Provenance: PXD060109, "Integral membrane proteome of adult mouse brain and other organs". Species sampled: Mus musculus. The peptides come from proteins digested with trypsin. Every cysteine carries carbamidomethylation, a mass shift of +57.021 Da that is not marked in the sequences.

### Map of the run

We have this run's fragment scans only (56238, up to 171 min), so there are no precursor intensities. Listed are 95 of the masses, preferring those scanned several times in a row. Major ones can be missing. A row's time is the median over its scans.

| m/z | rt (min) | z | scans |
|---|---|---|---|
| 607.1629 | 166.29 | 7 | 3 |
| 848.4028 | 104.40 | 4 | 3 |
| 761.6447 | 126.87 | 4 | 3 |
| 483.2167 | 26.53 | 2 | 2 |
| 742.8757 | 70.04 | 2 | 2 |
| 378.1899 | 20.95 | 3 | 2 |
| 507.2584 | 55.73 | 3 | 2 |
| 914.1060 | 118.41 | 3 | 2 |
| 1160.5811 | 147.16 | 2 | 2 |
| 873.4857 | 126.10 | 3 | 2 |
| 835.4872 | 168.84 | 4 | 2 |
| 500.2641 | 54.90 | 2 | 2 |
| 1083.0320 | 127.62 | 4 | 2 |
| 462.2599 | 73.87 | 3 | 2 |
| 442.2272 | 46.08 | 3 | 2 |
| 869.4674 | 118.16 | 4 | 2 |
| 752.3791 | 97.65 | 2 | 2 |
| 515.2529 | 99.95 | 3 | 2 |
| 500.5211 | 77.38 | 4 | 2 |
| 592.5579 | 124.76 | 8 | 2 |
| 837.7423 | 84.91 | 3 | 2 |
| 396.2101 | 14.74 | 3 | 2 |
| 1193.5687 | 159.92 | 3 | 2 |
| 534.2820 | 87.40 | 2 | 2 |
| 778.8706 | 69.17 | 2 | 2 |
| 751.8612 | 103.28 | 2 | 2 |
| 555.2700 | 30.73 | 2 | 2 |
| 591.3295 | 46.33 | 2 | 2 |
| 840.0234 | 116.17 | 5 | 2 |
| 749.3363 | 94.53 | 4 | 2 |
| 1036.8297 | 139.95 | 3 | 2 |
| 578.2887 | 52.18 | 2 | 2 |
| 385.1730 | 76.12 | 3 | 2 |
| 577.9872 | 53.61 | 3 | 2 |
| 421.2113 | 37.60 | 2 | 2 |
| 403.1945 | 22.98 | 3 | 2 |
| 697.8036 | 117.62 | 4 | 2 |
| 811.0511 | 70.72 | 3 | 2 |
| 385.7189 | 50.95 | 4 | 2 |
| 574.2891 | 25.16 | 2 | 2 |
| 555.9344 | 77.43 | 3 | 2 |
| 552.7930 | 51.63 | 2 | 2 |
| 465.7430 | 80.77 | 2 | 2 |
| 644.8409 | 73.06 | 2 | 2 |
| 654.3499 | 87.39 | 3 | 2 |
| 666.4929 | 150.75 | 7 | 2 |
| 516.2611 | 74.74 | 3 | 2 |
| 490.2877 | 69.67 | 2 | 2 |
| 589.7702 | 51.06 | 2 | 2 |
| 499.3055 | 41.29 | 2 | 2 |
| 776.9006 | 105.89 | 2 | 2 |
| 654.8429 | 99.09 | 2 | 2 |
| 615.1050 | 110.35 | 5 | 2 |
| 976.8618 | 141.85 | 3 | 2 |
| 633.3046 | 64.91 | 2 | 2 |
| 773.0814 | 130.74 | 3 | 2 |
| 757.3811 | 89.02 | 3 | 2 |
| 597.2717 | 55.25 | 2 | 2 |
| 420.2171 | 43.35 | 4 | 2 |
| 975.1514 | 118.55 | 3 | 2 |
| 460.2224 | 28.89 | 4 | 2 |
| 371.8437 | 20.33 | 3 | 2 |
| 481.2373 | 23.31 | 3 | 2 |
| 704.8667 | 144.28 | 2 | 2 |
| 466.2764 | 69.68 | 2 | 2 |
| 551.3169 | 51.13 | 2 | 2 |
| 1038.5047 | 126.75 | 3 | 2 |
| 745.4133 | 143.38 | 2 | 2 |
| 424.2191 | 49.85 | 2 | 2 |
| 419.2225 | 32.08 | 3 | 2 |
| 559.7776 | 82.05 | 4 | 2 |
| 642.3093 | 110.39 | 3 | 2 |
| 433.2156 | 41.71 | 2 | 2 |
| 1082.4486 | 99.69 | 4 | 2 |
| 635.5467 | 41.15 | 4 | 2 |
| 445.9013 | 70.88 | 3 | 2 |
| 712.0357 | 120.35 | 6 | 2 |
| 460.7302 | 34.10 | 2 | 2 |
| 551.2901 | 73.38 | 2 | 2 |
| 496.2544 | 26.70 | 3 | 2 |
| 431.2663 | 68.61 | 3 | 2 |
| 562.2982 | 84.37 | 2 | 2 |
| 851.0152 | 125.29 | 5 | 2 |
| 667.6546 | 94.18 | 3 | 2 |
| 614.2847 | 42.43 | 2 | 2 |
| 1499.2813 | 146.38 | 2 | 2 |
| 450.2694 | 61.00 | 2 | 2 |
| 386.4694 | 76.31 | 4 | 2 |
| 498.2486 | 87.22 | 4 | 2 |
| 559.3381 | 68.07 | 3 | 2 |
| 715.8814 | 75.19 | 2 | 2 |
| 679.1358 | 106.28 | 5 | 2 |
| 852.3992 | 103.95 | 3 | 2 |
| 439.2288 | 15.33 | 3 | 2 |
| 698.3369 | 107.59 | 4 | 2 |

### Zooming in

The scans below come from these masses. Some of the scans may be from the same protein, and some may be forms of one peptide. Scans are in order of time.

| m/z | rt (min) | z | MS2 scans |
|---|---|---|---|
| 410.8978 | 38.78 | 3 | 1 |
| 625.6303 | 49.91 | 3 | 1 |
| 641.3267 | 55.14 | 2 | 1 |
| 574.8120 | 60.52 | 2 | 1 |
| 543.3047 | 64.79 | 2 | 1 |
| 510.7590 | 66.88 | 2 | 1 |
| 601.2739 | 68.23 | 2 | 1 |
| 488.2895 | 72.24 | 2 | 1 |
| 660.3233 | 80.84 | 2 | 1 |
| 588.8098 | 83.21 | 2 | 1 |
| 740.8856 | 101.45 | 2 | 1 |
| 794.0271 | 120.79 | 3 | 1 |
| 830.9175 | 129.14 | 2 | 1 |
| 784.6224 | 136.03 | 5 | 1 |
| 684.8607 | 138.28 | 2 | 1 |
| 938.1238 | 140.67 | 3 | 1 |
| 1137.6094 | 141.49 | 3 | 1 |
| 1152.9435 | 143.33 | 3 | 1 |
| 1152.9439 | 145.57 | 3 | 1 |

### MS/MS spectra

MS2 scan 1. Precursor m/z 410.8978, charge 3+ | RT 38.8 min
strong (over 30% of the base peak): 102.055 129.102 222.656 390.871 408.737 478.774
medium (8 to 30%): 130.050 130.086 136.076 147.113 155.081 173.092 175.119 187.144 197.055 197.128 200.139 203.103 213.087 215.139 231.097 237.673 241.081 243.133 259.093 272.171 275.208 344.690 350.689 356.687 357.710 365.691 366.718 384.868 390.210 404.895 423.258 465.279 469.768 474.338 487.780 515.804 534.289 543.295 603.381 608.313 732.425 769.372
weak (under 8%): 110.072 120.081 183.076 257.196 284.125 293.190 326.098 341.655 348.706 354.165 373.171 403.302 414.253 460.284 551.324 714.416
Ranking:
1. EATLKEDLRR 0.99
Source protein: SUN domain-containing protein 2 (Sun2, Q8BJS4)
Peaks accounted for:
* 222.656 = y3++
* 102.055 = a1
* 408.737 = y6++
* 515.804 = y8++
* 175.119 = y1
* 465.279 = y7++
* 404.895 = precursor-H2O+++
* 173.092 = a2
* 769.372 = b7-H2O
* 344.690 = y5++
* 551.324 = y9++
* 183.076 = b2-H2O
* 284.125 = b3-H2O
* 373.171 = int KED

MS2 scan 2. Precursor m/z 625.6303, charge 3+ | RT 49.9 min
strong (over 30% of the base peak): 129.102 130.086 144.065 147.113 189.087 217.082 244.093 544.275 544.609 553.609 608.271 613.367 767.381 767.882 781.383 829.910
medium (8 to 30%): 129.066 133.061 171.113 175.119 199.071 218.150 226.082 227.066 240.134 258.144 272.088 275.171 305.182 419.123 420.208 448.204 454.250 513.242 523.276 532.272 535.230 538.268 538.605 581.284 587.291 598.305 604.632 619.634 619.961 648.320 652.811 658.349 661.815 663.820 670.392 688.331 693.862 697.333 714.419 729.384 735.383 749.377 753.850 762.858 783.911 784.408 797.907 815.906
Ranking: no confident match

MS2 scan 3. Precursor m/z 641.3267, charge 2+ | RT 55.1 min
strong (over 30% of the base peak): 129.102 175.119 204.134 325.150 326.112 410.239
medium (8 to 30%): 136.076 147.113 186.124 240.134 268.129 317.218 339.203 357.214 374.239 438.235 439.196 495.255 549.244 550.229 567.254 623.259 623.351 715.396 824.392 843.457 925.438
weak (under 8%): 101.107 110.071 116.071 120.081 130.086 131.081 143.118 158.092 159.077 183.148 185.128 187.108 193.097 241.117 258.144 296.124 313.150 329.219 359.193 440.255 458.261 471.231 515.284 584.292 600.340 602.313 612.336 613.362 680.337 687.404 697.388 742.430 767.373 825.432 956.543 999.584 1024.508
Ranking:
1. TGVTHYFSLEK 0.90
Source protein: Short-chain dehydrogenase/reductase family 42E member 1 (Sdr42e1, Q9D665)
Peaks accounted for:
* 129.102 = y1-H2O
* 240.134 = b3-H2O
* 147.113 = y1
* 136.076 = immonium Y
* 258.144 = b3
* 458.261 = y4-H2O
* 130.086 = y1-NH3
* 159.077 = b2
* 110.071 = immonium H
* 101.107 = immonium K
* 359.193 = b4
* 1024.508 = y8
* 131.081 = a2
* 120.081 = immonium F

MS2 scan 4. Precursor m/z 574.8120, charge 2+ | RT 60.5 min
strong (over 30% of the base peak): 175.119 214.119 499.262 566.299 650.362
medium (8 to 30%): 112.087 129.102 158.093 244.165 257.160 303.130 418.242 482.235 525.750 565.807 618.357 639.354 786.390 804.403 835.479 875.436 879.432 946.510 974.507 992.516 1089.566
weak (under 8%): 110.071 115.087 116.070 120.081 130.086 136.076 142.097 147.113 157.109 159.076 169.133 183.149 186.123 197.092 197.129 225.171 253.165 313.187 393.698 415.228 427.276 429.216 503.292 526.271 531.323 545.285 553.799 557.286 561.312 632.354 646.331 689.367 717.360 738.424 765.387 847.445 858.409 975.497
Ranking:
1. RLNDFASAVR 0.99
Source protein: Cytochrome c oxidase subunit 5A, mitochondrial (Cox5a, P12787)
Peaks accounted for:
* 566.299 = precursor-NH3++
* 175.119 = y1
* 650.362 = y6
* 499.262 = b4
* 875.436 = b8
* 974.507 = b9
* 946.510 = a9
* 992.516 = y9
* 565.807 = precursor-H2O++
* 879.432 = y8
* 482.235 = b4-NH3
* 158.093 = y1-NH3
* 804.403 = b7
* 257.160 = y2-NH3
* 786.390 = b7-H2O
* 112.087 = immonium R-NH3
* 847.445 = a8
* 157.109 = y1-H2O
* 765.387 = y7
* 632.354 = y6-H2O
* 120.081 = immonium F
* 858.409 = b8-NH3
* 393.698 = b7-H2O++
* 646.331 = b5
* 429.216 = b8-H2O++
* 253.165 = b2-NH3
* 415.228 = y4-NH3
* 975.497 = y9-NH3
* 503.292 = y5
* 159.076 = int AS
Further peaks fit a co-eluting peptide: VNVPVIGGHAGK/2 at m/z 574.33, with y1 147.113, b2 214.119, b3 313.187, y6 526.271, y7 639.354, y8 738.424, y9 835.479

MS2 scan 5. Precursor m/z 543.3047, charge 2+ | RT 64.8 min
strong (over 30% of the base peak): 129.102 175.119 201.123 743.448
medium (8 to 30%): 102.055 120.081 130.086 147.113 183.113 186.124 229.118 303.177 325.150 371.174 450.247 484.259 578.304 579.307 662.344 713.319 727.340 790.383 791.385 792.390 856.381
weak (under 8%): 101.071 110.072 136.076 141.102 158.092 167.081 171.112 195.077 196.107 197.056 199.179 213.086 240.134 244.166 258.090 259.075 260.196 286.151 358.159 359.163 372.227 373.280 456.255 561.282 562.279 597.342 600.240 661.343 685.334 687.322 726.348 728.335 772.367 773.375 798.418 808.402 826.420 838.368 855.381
Ranking:
1. [Formyl]-EGKPCIIIK 0.60
2. other 0.40
Source protein: Sodium/potassium-transporting ATPase subunit beta-1 (Atp1b1, P14094), if the peptide is right
Peaks accounted for:
* 129.102 = y1-H2O
* 743.448 = y6
* 147.113 = y1
* 325.150 = b3-H2O
* 130.086 = y1-NH3
* 102.055 = immonium E
* 260.196 = y2
* 600.240 = b5
* 197.056 = b2-H2O
* 808.402 = b7-H2O
* 372.227 = y6++
* 373.280 = y3

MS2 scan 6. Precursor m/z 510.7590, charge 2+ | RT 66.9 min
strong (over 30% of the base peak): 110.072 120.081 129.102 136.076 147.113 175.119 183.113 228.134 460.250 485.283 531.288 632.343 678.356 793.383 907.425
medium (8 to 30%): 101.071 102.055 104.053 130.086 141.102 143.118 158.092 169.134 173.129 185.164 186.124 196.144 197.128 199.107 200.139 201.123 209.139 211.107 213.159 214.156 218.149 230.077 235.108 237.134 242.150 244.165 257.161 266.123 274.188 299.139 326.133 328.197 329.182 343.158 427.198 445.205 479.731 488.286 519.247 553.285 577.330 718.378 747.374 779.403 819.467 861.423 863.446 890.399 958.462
Ranking:
1. LNDFAS[Formyl]AVR 0.90
Source protein: Cytochrome c oxidase subunit 5A, mitochondrial (Cox5a, P12787)
Peaks accounted for:
* 793.383 = y7
* 531.288 = y5
* 120.081 = immonium F
* 175.119 = y1
* 678.356 = y6
* 907.425 = y8
* 460.250 = y4
* 228.134 = b2
* 343.158 = b3
* 211.107 = b2-NH3
* 445.205 = y8-H2O++
* 230.077 = int ND
* 200.139 = a2
* 158.092 = y1-NH3
* 257.161 = y2-NH3
* 890.399 = y8-NH3
* 274.188 = y2
* 326.133 = b3-NH3
* 328.197 = y3-NH3

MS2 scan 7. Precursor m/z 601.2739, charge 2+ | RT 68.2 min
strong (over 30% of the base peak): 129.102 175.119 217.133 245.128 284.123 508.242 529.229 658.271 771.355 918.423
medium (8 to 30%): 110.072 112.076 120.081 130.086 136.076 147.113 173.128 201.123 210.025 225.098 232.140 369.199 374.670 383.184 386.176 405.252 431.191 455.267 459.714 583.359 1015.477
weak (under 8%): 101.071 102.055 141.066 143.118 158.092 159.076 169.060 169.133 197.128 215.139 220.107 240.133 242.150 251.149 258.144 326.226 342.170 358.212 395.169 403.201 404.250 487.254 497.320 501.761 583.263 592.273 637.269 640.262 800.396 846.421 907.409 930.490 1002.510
Ranking:
1. [Formyl]-SAPFIECHGR 0.85
2. other 0.15
Source protein: Collagen alpha-1(IV) chain (Col4a1, P02463)
Peaks accounted for:
* 771.355 = y6
* 658.271 = y5
* 508.242 = y8++
* 918.423 = y7
* 284.123 = b3
* 217.133 = int PF-CO
* 529.229 = y4
* 245.128 = int PF
* 175.119 = y1
* 1015.477 = y8
* 120.081 = immonium F
* 110.072 = immonium H
* 459.714 = y7++
* 232.140 = y2
* 431.191 = b4
* 369.199 = y3
* 358.212 = int PFI
* 102.055 = immonium E
* 159.076 = a2
* 640.262 = y5-H2O
* 487.254 = int PFIE
* 169.060 = b2-H2O
* 158.092 = y1-NH3
* 592.273 = precursor-H2O++

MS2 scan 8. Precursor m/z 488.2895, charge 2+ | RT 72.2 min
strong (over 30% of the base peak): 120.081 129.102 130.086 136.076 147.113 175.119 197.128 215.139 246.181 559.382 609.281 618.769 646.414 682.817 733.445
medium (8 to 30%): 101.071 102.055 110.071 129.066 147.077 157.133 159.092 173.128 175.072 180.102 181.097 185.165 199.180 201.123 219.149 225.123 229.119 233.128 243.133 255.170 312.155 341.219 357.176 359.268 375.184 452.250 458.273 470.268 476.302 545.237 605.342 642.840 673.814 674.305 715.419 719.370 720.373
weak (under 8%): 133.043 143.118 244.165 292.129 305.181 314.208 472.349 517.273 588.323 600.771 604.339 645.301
Ranking:
1. EISSSLLVK 0.99
Source protein: Nesprin-2 (Syne2, Q6ZWQ0)
Peaks accounted for:
* 215.139 = a2
* 733.445 = y7
* 129.102 = y1-H2O
* 147.113 = y1
* 130.086 = y1-NH3
* 559.382 = y5
* 246.181 = y2
* 646.414 = y6
* 225.123 = b2-H2O
* 312.155 = b3-H2O
* 359.268 = y3
* 243.133 = b2
* 102.055 = a1
* 314.208 = int SLL
* 472.349 = y4

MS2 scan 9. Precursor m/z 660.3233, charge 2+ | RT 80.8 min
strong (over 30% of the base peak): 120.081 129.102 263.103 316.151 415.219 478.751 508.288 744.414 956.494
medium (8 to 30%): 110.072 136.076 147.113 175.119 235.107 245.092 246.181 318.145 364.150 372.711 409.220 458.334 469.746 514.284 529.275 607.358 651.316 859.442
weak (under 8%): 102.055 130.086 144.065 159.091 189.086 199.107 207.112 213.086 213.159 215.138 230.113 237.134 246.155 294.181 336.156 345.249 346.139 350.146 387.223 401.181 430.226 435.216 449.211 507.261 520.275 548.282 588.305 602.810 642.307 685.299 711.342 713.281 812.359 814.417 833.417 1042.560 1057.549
Ranking:
1. [Formyl]-SFTPDHVVYAR 0.70
2. S[Formyl]FTPDHVVYAR 0.20
Source protein: Caveolae-associated protein 1 (Cavin1, O54724)
Fragments explained for the leading candidate:
* 956.494 = y8
* 478.751 = y8++
* 120.081 = immonium F
* 744.414 = y6
* 263.103 = b2
* 508.288 = y4
* 372.711 = y6++
* 607.358 = y5
* 235.107 = a2
* 175.119 = y1
* 136.076 = immonium Y
* 651.316 = precursor-H2O++
* 529.275 = y9++
* 859.442 = y7
* 110.072 = immonium H
* 409.220 = y3
* 469.746 = y8-H2O++
* 245.092 = b2-H2O
* 364.150 = b3
* 350.146 = int PDH
* 713.281 = b6
* 1057.549 = y9
* 336.156 = a3
* 430.226 = y7++
* 346.139 = b3-H2O
* 246.155 = y2
* 449.211 = int PDHV
* 812.359 = b7
* 213.086 = int PD
* 548.282 = int PDHVV
* 602.810 = y10++
* 520.275 = y9-H2O++
* 199.107 = int TP
* 237.134 = int HV
* 711.342 = int PDHVVY

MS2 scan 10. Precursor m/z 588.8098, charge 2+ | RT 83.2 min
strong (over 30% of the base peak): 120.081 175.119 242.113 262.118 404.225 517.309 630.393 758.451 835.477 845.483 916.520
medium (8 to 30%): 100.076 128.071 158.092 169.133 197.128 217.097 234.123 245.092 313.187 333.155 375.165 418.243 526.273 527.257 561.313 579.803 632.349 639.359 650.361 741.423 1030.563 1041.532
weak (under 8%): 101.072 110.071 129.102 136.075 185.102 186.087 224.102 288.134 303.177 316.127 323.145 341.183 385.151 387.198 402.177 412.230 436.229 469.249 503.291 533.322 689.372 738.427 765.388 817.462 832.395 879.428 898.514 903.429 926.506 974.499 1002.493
Against scan 4, this peptide measures about 28.00 Da heavier. Recurring here: that scan's y1, y5, y6, y7 and y8. Shifted by that mass: scan 4's b4 to 527.257, b7 to 832.395, b8 to 903.429, b9 to 1002.493.
Ranking:
1. [Formyl]-RLNDFASAVR 0.75
2. other 0.25
Source protein: Cytochrome c oxidase subunit 5A, mitochondrial (Cox5a, P12787), if the peptide is right
Peaks accounted for:
* 120.081 = immonium F
* 175.119 = y1
* 527.257 = b4
* 650.361 = y6
* 579.803 = precursor-H2O++
* 632.349 = y6-H2O
* 158.092 = y1-NH3
* 903.429 = b8
* 974.499 = y9-H2O
* 503.291 = y5
* 412.230 = b3
* 1002.493 = b9
* 832.395 = b7
* 765.388 = y7
* 879.428 = y8
* 185.102 = b1

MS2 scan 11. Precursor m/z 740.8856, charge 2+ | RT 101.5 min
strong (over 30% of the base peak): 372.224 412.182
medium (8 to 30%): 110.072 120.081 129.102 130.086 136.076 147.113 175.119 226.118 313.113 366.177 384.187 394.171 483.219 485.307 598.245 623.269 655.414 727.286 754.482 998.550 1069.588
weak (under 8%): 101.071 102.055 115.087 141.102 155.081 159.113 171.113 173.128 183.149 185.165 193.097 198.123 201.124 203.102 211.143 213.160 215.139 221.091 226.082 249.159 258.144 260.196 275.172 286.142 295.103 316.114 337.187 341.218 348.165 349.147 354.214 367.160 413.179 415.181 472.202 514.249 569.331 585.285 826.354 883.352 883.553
Ranking:
1. [Gln->pyro-Glu]-QNSVADEVGLLPQK 0.99
Source protein: SUN domain-containing protein 2 (Sun2, Q8BJS4)
Peaks accounted for:
* 372.224 = y3
* 412.182 = b4
* 226.118 = int PQ
* 485.307 = y4
* 483.219 = b5
* 129.102 = y1-H2O
* 655.414 = y6
* 384.187 = a4
* 1069.588 = y10
* 394.171 = b4-H2O
* 147.113 = y1
* 998.550 = y9
* 313.113 = b3
* 598.245 = b6
* 727.286 = b7
* 754.482 = y7
* 130.086 = y1-NH3
* 101.071 = immonium Q
* 295.103 = b3-H2O
* 183.149 = int LP-CO
* 258.144 = y2-NH3
* 275.172 = y2
* 826.354 = b8
* 102.055 = immonium E
* 316.114 = int ADE
* 354.214 = y3-H2O
* 226.082 = b2
* 286.142 = int VAD
* 171.113 = int VA
* 211.143 = int LP
* 198.123 = int PQ-CO
* 415.181 = int VADE

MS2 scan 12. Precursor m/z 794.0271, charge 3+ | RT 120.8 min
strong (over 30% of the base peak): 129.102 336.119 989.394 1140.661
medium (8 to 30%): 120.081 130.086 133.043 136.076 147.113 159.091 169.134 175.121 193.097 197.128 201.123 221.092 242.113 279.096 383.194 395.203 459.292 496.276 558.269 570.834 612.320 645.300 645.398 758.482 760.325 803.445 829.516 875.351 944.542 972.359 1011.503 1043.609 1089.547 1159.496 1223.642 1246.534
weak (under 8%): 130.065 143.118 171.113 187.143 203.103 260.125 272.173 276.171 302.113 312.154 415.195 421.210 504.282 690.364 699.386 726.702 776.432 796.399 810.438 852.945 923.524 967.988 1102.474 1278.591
Ranking:
1. FKLDWLGNCSGLNDDSYGYR 0.99
Source protein: Sodium/potassium-transporting ATPase subunit beta-1 (Atp1b1, P14094)
Peaks accounted for:
* 989.394 = y8
* 645.300 = y5
* 875.351 = y7
* 760.325 = y6
* 136.076 = immonium Y
* 120.081 = immonium F
* 1159.496 = y10
* 395.203 = y3
* 175.121 = y1
* 159.091 = immonium W
* 1246.534 = y11
* 558.269 = y4
* 133.043 = immonium C(cam)
* 803.445 = b6
* 276.171 = b2
* 415.195 = int LDW
* 690.364 = b5
* 1278.591 = b11
* 1102.474 = y9
* 504.282 = b4
Further peaks fit a co-eluting peptide: GYDLPVDAISVQLAK/2 at m/z 794.93, with y1 147.113, b2 221.092, b3 336.119, y4 459.292, y7 758.482, y8 829.516, y9 944.542, y10 1043.609, y11 1140.661

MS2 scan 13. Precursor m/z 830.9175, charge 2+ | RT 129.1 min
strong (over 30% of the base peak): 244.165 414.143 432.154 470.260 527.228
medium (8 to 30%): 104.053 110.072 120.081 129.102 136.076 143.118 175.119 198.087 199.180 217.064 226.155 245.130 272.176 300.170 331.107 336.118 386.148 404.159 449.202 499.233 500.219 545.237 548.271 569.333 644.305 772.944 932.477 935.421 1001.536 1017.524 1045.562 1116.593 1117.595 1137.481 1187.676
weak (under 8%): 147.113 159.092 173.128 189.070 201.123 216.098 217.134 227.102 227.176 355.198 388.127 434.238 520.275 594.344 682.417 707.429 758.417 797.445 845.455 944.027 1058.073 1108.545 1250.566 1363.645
Ranking:
1. [Formyl]-GMNTLVGYDLVPEPK 0.90
Source protein: Cytochrome c oxidase subunit 5A, mitochondrial (Cox5a, P12787)
Peaks accounted for:
* 470.260 = y4
* 414.143 = b4-H2O
* 244.165 = y2
* 432.154 = b4
* 527.228 = b5-H2O
* 1017.524 = y9
* 545.237 = b5
* 331.107 = b3
* 1117.595 = y10 M+1
* 1116.593 = y10
* 198.087 = int NT-H2O
* 129.102 = y1-H2O
* 136.076 = immonium Y
* 217.064 = b2
* 226.155 = y2-H2O
* 644.305 = b6
* 404.159 = a4
* 104.053 = immonium M
* 336.118 = int GYD
* 449.202 = int GYDL
* 569.333 = y5
* 189.070 = a2
* 147.113 = y1
* 227.102 = int PE
* 216.098 = int NT
* 355.198 = y3-H2O
* 682.417 = y6
* 797.445 = y7

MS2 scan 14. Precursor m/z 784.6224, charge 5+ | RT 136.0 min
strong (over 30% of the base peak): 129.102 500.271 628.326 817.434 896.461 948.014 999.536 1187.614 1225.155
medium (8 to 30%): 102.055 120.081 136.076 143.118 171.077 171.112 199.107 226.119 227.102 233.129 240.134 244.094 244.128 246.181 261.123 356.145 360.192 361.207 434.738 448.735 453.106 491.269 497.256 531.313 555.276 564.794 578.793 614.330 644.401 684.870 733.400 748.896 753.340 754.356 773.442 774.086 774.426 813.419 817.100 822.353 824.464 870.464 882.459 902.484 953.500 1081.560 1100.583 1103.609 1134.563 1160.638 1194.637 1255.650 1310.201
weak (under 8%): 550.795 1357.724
Ranking:
1. AGPHKEIYPYVIQELRPTLNELGISTPEELGLDKV 0.99
Source protein: Cytochrome c oxidase subunit 5A, mitochondrial (Cox5a, P12787)
Peaks accounted for:
* 999.536 = y9
* 500.271 = y9++
* 628.326 = b11++
* 948.014 = b16++
* 1225.155 = b21++
* 817.434 = b21+++ M+1
* 896.461 = b8
* 1187.614 = y11
* 531.313 = y5
* 684.870 = b12++
* 817.100 = b21+++
* 578.793 = b10++
* 1310.201 = b23++
* 143.118 = int LG-CO
* 102.055 = immonium E
* 356.145 = int PEE
* 1100.583 = y10
* 1103.609 = b19++
* 136.076 = immonium Y
* 813.419 = b14++
* 774.426 = b20+++ M+1
* 448.735 = b8++
* 733.400 = b7
* 227.102 = int PE
* 644.401 = y6
* 246.181 = y2
* 748.896 = b13++
* 555.276 = int PTLNE
* 1255.650 = b11
* 261.123 = int YP
* 361.207 = y3
* 497.256 = b9++
* 773.442 = y7
* 226.119 = b3
* 171.112 = int LG
* 491.269 = b5
* 244.128 = int DK
* 902.484 = y8
* 199.107 = int PT
* 244.094 = int NE
* 774.086 = b20+++
* 233.129 = int YP-CO
* 360.192 = int PYV
* 1357.724 = y13
* 550.795 = y10++

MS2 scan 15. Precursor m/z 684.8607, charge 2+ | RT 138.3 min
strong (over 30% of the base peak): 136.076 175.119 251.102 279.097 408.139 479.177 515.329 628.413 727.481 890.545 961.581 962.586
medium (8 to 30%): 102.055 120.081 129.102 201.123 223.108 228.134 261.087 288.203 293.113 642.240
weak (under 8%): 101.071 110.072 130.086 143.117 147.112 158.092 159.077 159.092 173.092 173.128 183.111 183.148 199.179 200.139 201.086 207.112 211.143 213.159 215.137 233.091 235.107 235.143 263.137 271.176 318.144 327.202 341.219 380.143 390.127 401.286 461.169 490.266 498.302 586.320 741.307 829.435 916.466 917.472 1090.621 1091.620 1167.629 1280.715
Ranking:
1. [Formyl]-SYEAYVLNIIR 0.85
2. other 0.15
Source protein: Sodium/potassium-transporting ATPase subunit beta-1 (Atp1b1, P14094)
Peaks accounted for:
* 408.139 = b3
* 136.076 = immonium Y
* 890.545 = y7
* 628.413 = y5
* 479.177 = b4
* 727.481 = y6
* 279.097 = b2
* 251.102 = a2
* 962.586 = y8 M+1
* 961.581 = y8
* 175.119 = y1
* 515.329 = y4
* 102.055 = immonium E
* 288.203 = y2
* 261.087 = b2-H2O
* 293.113 = int YE
* 228.134 = int LN
* 642.240 = b5
* 401.286 = y3
* 271.176 = y2-NH3
* 380.143 = a3
* 341.219 = int LNI
* 390.127 = b3-H2O
* 461.169 = b4-H2O
* 201.086 = int EA
* 235.107 = int AY
* 1090.621 = y9
* 235.143 = int YV-CO
* 498.302 = y4-NH3
* 327.202 = int VLN
* 741.307 = b6
* 158.092 = y1-NH3
* 200.139 = int LN-CO
* 490.266 = int YVLN
* 263.137 = int YV
* 207.112 = int AY-CO
* 173.092 = int EA-CO
* 213.159 = int VL

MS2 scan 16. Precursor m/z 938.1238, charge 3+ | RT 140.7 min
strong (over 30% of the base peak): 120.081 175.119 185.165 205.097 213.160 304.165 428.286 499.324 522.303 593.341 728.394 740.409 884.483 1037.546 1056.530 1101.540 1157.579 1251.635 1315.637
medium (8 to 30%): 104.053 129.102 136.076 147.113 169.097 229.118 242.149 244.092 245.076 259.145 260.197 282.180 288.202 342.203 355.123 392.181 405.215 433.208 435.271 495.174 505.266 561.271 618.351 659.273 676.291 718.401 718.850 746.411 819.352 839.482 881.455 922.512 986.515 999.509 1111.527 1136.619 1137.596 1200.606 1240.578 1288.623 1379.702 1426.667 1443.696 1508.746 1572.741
Ranking:
1. IVEYLQSFNEITAM[Oxidation]TGDGVNDAPALK 0.75
2. other 0.25
Peaks accounted for:
* 428.286 = y4
* 1056.530 = y11
* 213.160 = b2
* 728.394 = y7
* 1157.579 = y12
* 499.324 = y5
* 185.165 = a2
* 884.483 = y9
* 120.081 = immonium F
* 342.203 = b3
* 505.266 = b4
* 433.208 = int ITAM[Oxidation]
* 147.113 = y1
* 405.215 = int YLQ
* 136.076 = immonium Y
* 618.351 = b5
* 746.411 = b6
* 129.102 = y1-H2O
* 999.509 = y10
* 260.197 = y2
* 282.180 = int PAL
* 104.053 = immonium M
* 392.181 = int VEY

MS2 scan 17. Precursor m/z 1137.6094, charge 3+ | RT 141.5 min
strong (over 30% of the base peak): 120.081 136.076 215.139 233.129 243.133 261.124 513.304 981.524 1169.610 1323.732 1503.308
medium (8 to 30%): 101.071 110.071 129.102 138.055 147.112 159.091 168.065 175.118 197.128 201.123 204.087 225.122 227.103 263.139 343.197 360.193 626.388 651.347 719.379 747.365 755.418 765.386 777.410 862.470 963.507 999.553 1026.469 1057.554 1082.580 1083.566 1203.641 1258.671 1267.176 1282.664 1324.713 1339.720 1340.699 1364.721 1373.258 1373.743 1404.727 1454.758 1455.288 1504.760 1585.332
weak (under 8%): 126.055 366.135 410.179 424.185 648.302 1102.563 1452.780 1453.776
Ranking:
1. EIYPYVIQELRPTLNELGISTPEELGLD[Dehydrated]KV 0.85
2. other 0.15
Source protein: Cytochrome c oxidase subunit 5A, mitochondrial (Cox5a, P12787)
Peaks accounted for:
* 136.076 = immonium Y
* 215.139 = a2
* 981.524 = y9
* 243.133 = b2
* 1169.610 = y11
* 1503.308 = y27++
* 261.124 = int YP
* 1323.732 = y24++
* 513.304 = y5
* 233.129 = int YP-CO
* 1339.720 = y13
* 1082.580 = y10
* 360.193 = int PYV
* 626.388 = y6
* 1267.176 = y23++
* 1373.258 = y25++
* 225.122 = b2-H2O
* 1454.758 = y26++
* 1404.727 = b11
* 101.071 = immonium Q
* 1258.671 = y23-NH3++
* 343.197 = y3
* 755.418 = y7
* 1364.721 = y25-NH3++
* 227.103 = int PE
* 765.386 = b6
* 1282.664 = y12
* 747.365 = b6-H2O
* 963.507 = y9-H2O
* 201.123 = int IS
* 263.139 = int YV
* 424.185 = int YPY
* 1453.776 = y14 M+1
* 648.302 = b5-H2O
* 1452.780 = y14

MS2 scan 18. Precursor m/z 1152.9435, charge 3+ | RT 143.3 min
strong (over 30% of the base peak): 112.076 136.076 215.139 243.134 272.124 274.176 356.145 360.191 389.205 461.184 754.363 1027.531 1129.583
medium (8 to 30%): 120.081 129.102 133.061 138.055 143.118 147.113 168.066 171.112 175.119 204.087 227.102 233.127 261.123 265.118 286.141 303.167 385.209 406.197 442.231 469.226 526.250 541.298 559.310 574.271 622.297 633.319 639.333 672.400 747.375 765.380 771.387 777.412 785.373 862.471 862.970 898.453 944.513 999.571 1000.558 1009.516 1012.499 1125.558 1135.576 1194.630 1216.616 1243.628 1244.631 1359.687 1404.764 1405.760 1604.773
Ranking:
1. EIYPYVIQELRPTLNELGISTPEELGLDK[Formyl]V 0.40
2. other 0.60
Source protein: Cytochrome c oxidase subunit 5A, mitochondrial (Cox5a, P12787), if the peptide is right
Peaks accounted for:
* 136.076 = immonium Y
* 274.176 = y2
* 356.145 = int PEE
* 243.134 = b2
* 1027.531 = y9
* 215.139 = a2
* 389.205 = y3
* 360.191 = int PYV
* 442.231 = int GLDK[Formyl]
* 469.226 = int PEEL
* 1405.760 = b11 M+1
* 672.400 = y6
* 559.310 = y5
* 639.333 = int PEELGL
* 765.380 = b6
* 1404.764 = b11
* 1009.516 = y9-H2O
* 526.250 = int PEELG
* 406.197 = b3
* 286.141 = int STP
* 385.209 = int LDK[Formyl]
* 541.298 = y5-H2O
* 1135.576 = b9
* 747.375 = b6-H2O

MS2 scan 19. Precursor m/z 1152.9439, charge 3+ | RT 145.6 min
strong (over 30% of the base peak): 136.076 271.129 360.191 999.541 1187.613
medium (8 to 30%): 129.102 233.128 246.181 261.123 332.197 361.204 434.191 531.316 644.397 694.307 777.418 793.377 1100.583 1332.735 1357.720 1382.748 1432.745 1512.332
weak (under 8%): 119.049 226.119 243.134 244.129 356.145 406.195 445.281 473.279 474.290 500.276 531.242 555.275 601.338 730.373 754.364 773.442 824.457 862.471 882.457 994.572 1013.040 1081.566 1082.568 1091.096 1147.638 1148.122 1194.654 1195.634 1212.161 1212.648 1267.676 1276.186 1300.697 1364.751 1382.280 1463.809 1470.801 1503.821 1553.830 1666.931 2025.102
Relative to scan 14, the neutral mass is about 462.27 Da lighter. Shared peaks include scan 14's y5, y6, y7, y9, y9++, y10, y11 and y13. Moved by the same mass: that scan's b7 to 271.129 (b2 here), b8 to 434.191 (b3 here), b11 to 793.377 (b6 here).
Ranking:
1. [Formyl]-EIYPYVIQELRPTLNELGISTPEELGLDKV 0.90
Source protein: Cytochrome c oxidase subunit 5A, mitochondrial (Cox5a, P12787)
Peaks accounted for:
* 136.076 = immonium Y
* 999.541 = y9
* 360.191 = int PYV
* 1187.613 = y11
* 271.129 = b2
* 261.123 = int YP
* 1512.332 = y27++
* 1357.720 = y13
* 434.191 = b3
* 1432.745 = b11
* 233.128 = int YP-CO
* 1332.735 = y24++
* 531.316 = y5
* 1100.583 = y10
* 793.377 = b6
* 361.204 = y3
* 644.397 = y6
* 246.181 = y2
* 694.307 = b5
* 473.279 = int PYVI
* 1276.186 = y23++
* 1091.096 = y20++
* 531.242 = b4
* 1147.638 = y21++
* 773.442 = y7
* 356.145 = int PEE
* 1382.280 = y25++
* 500.276 = y9++
* 244.129 = int DK
* 1300.697 = y12
* 1267.676 = y23-NH3++
* 1212.161 = y22++
* 1082.568 = y10-H2O
* 601.338 = int PYVIQ
* 1503.821 = y27-NH3++
* 406.195 = a3
* 555.275 = int PTLNE
* 1470.801 = y14
* 1463.809 = y26++
* 730.373 = int PYVIQE
* 243.134 = a2
* 1013.040 = y19++
* 474.290 = y4
* 2025.102 = y19

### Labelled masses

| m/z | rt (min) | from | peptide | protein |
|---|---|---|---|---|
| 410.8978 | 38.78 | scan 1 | EATLKEDLRR | Sun2 |
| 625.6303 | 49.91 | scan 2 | unlabelled | - |
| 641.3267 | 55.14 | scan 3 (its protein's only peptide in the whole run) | TGVTHYFSLEK | Sdr42e1 (rests on one peptide) |
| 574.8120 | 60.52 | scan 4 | RLNDFASAVR | Cox5a |
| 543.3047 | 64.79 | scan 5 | [Formyl]-EGKPCIIIK (uncertain) | Atp1b1, if the peptide is right |
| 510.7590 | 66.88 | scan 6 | LNDFAS[Formyl]AVR | Cox5a |
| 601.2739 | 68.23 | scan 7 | [Formyl]-SAPFIECHGR | Col4a1 |
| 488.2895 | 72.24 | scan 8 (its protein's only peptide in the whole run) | EISSSLLVK | Syne2 (rests on one peptide) |
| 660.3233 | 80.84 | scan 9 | [Formyl]-SFTPDHVVYAR (site uncertain) | Cavin1 |
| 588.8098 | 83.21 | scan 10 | [Formyl]-RLNDFASAVR (uncertain) | Cox5a, if the peptide is right |
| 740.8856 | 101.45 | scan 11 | [Gln->pyro-Glu]-QNSVADEVGLLPQK | Sun2 |
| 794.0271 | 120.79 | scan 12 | FKLDWLGNCSGLNDDSYGYR | Atp1b1 |
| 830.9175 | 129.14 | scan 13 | [Formyl]-GMNTLVGYDLVPEPK | Cox5a |
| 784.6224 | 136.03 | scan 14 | AGPHKEIYPYVIQELRPTLNELGISTPEELGLDKV | Cox5a |
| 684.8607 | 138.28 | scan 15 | [Formyl]-SYEAYVLNIIR | Atp1b1 |
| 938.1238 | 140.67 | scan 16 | IVEYLQSFNEITAM[Oxidation]TGDGVNDAPALK (uncertain) | - |
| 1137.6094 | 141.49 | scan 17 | EIYPYVIQELRPTLNELGISTPEELGLD[Dehydrated]KV | Cox5a |
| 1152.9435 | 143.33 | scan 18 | EIYPYVIQELRPTLNELGISTPEELGLDK[Formyl]V (only a guess) | Cox5a, if the peptide is right |
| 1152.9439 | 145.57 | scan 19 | [Formyl]-EIYPYVIQELRPTLNELGISTPEELGLDKV | Cox5a |

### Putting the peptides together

- Scans 1 and 11: 2 peptides of SUN domain-containing protein 2 (Sun2, Q8BJS4). These scans cover residues 354-363 and 446-459 of its 731 residues.
- Scans 4, 6, 13, 14, 17 and 19: 5 peptides of Cytochrome c oxidase subunit 5A, mitochondrial (Cox5a, P12787). These scans cover residues 69-83, 94-103 and 112-146 of its 146 residues. Scans 10 and 18 may belong here too.
- Scans 12 and 15: 2 peptides of Sodium/potassium-transporting ATPase subunit beta-1 (Atp1b1, P14094). These scans cover residues 97-107 and 151-170 of its 304 residues. Scan 5 may belong here too.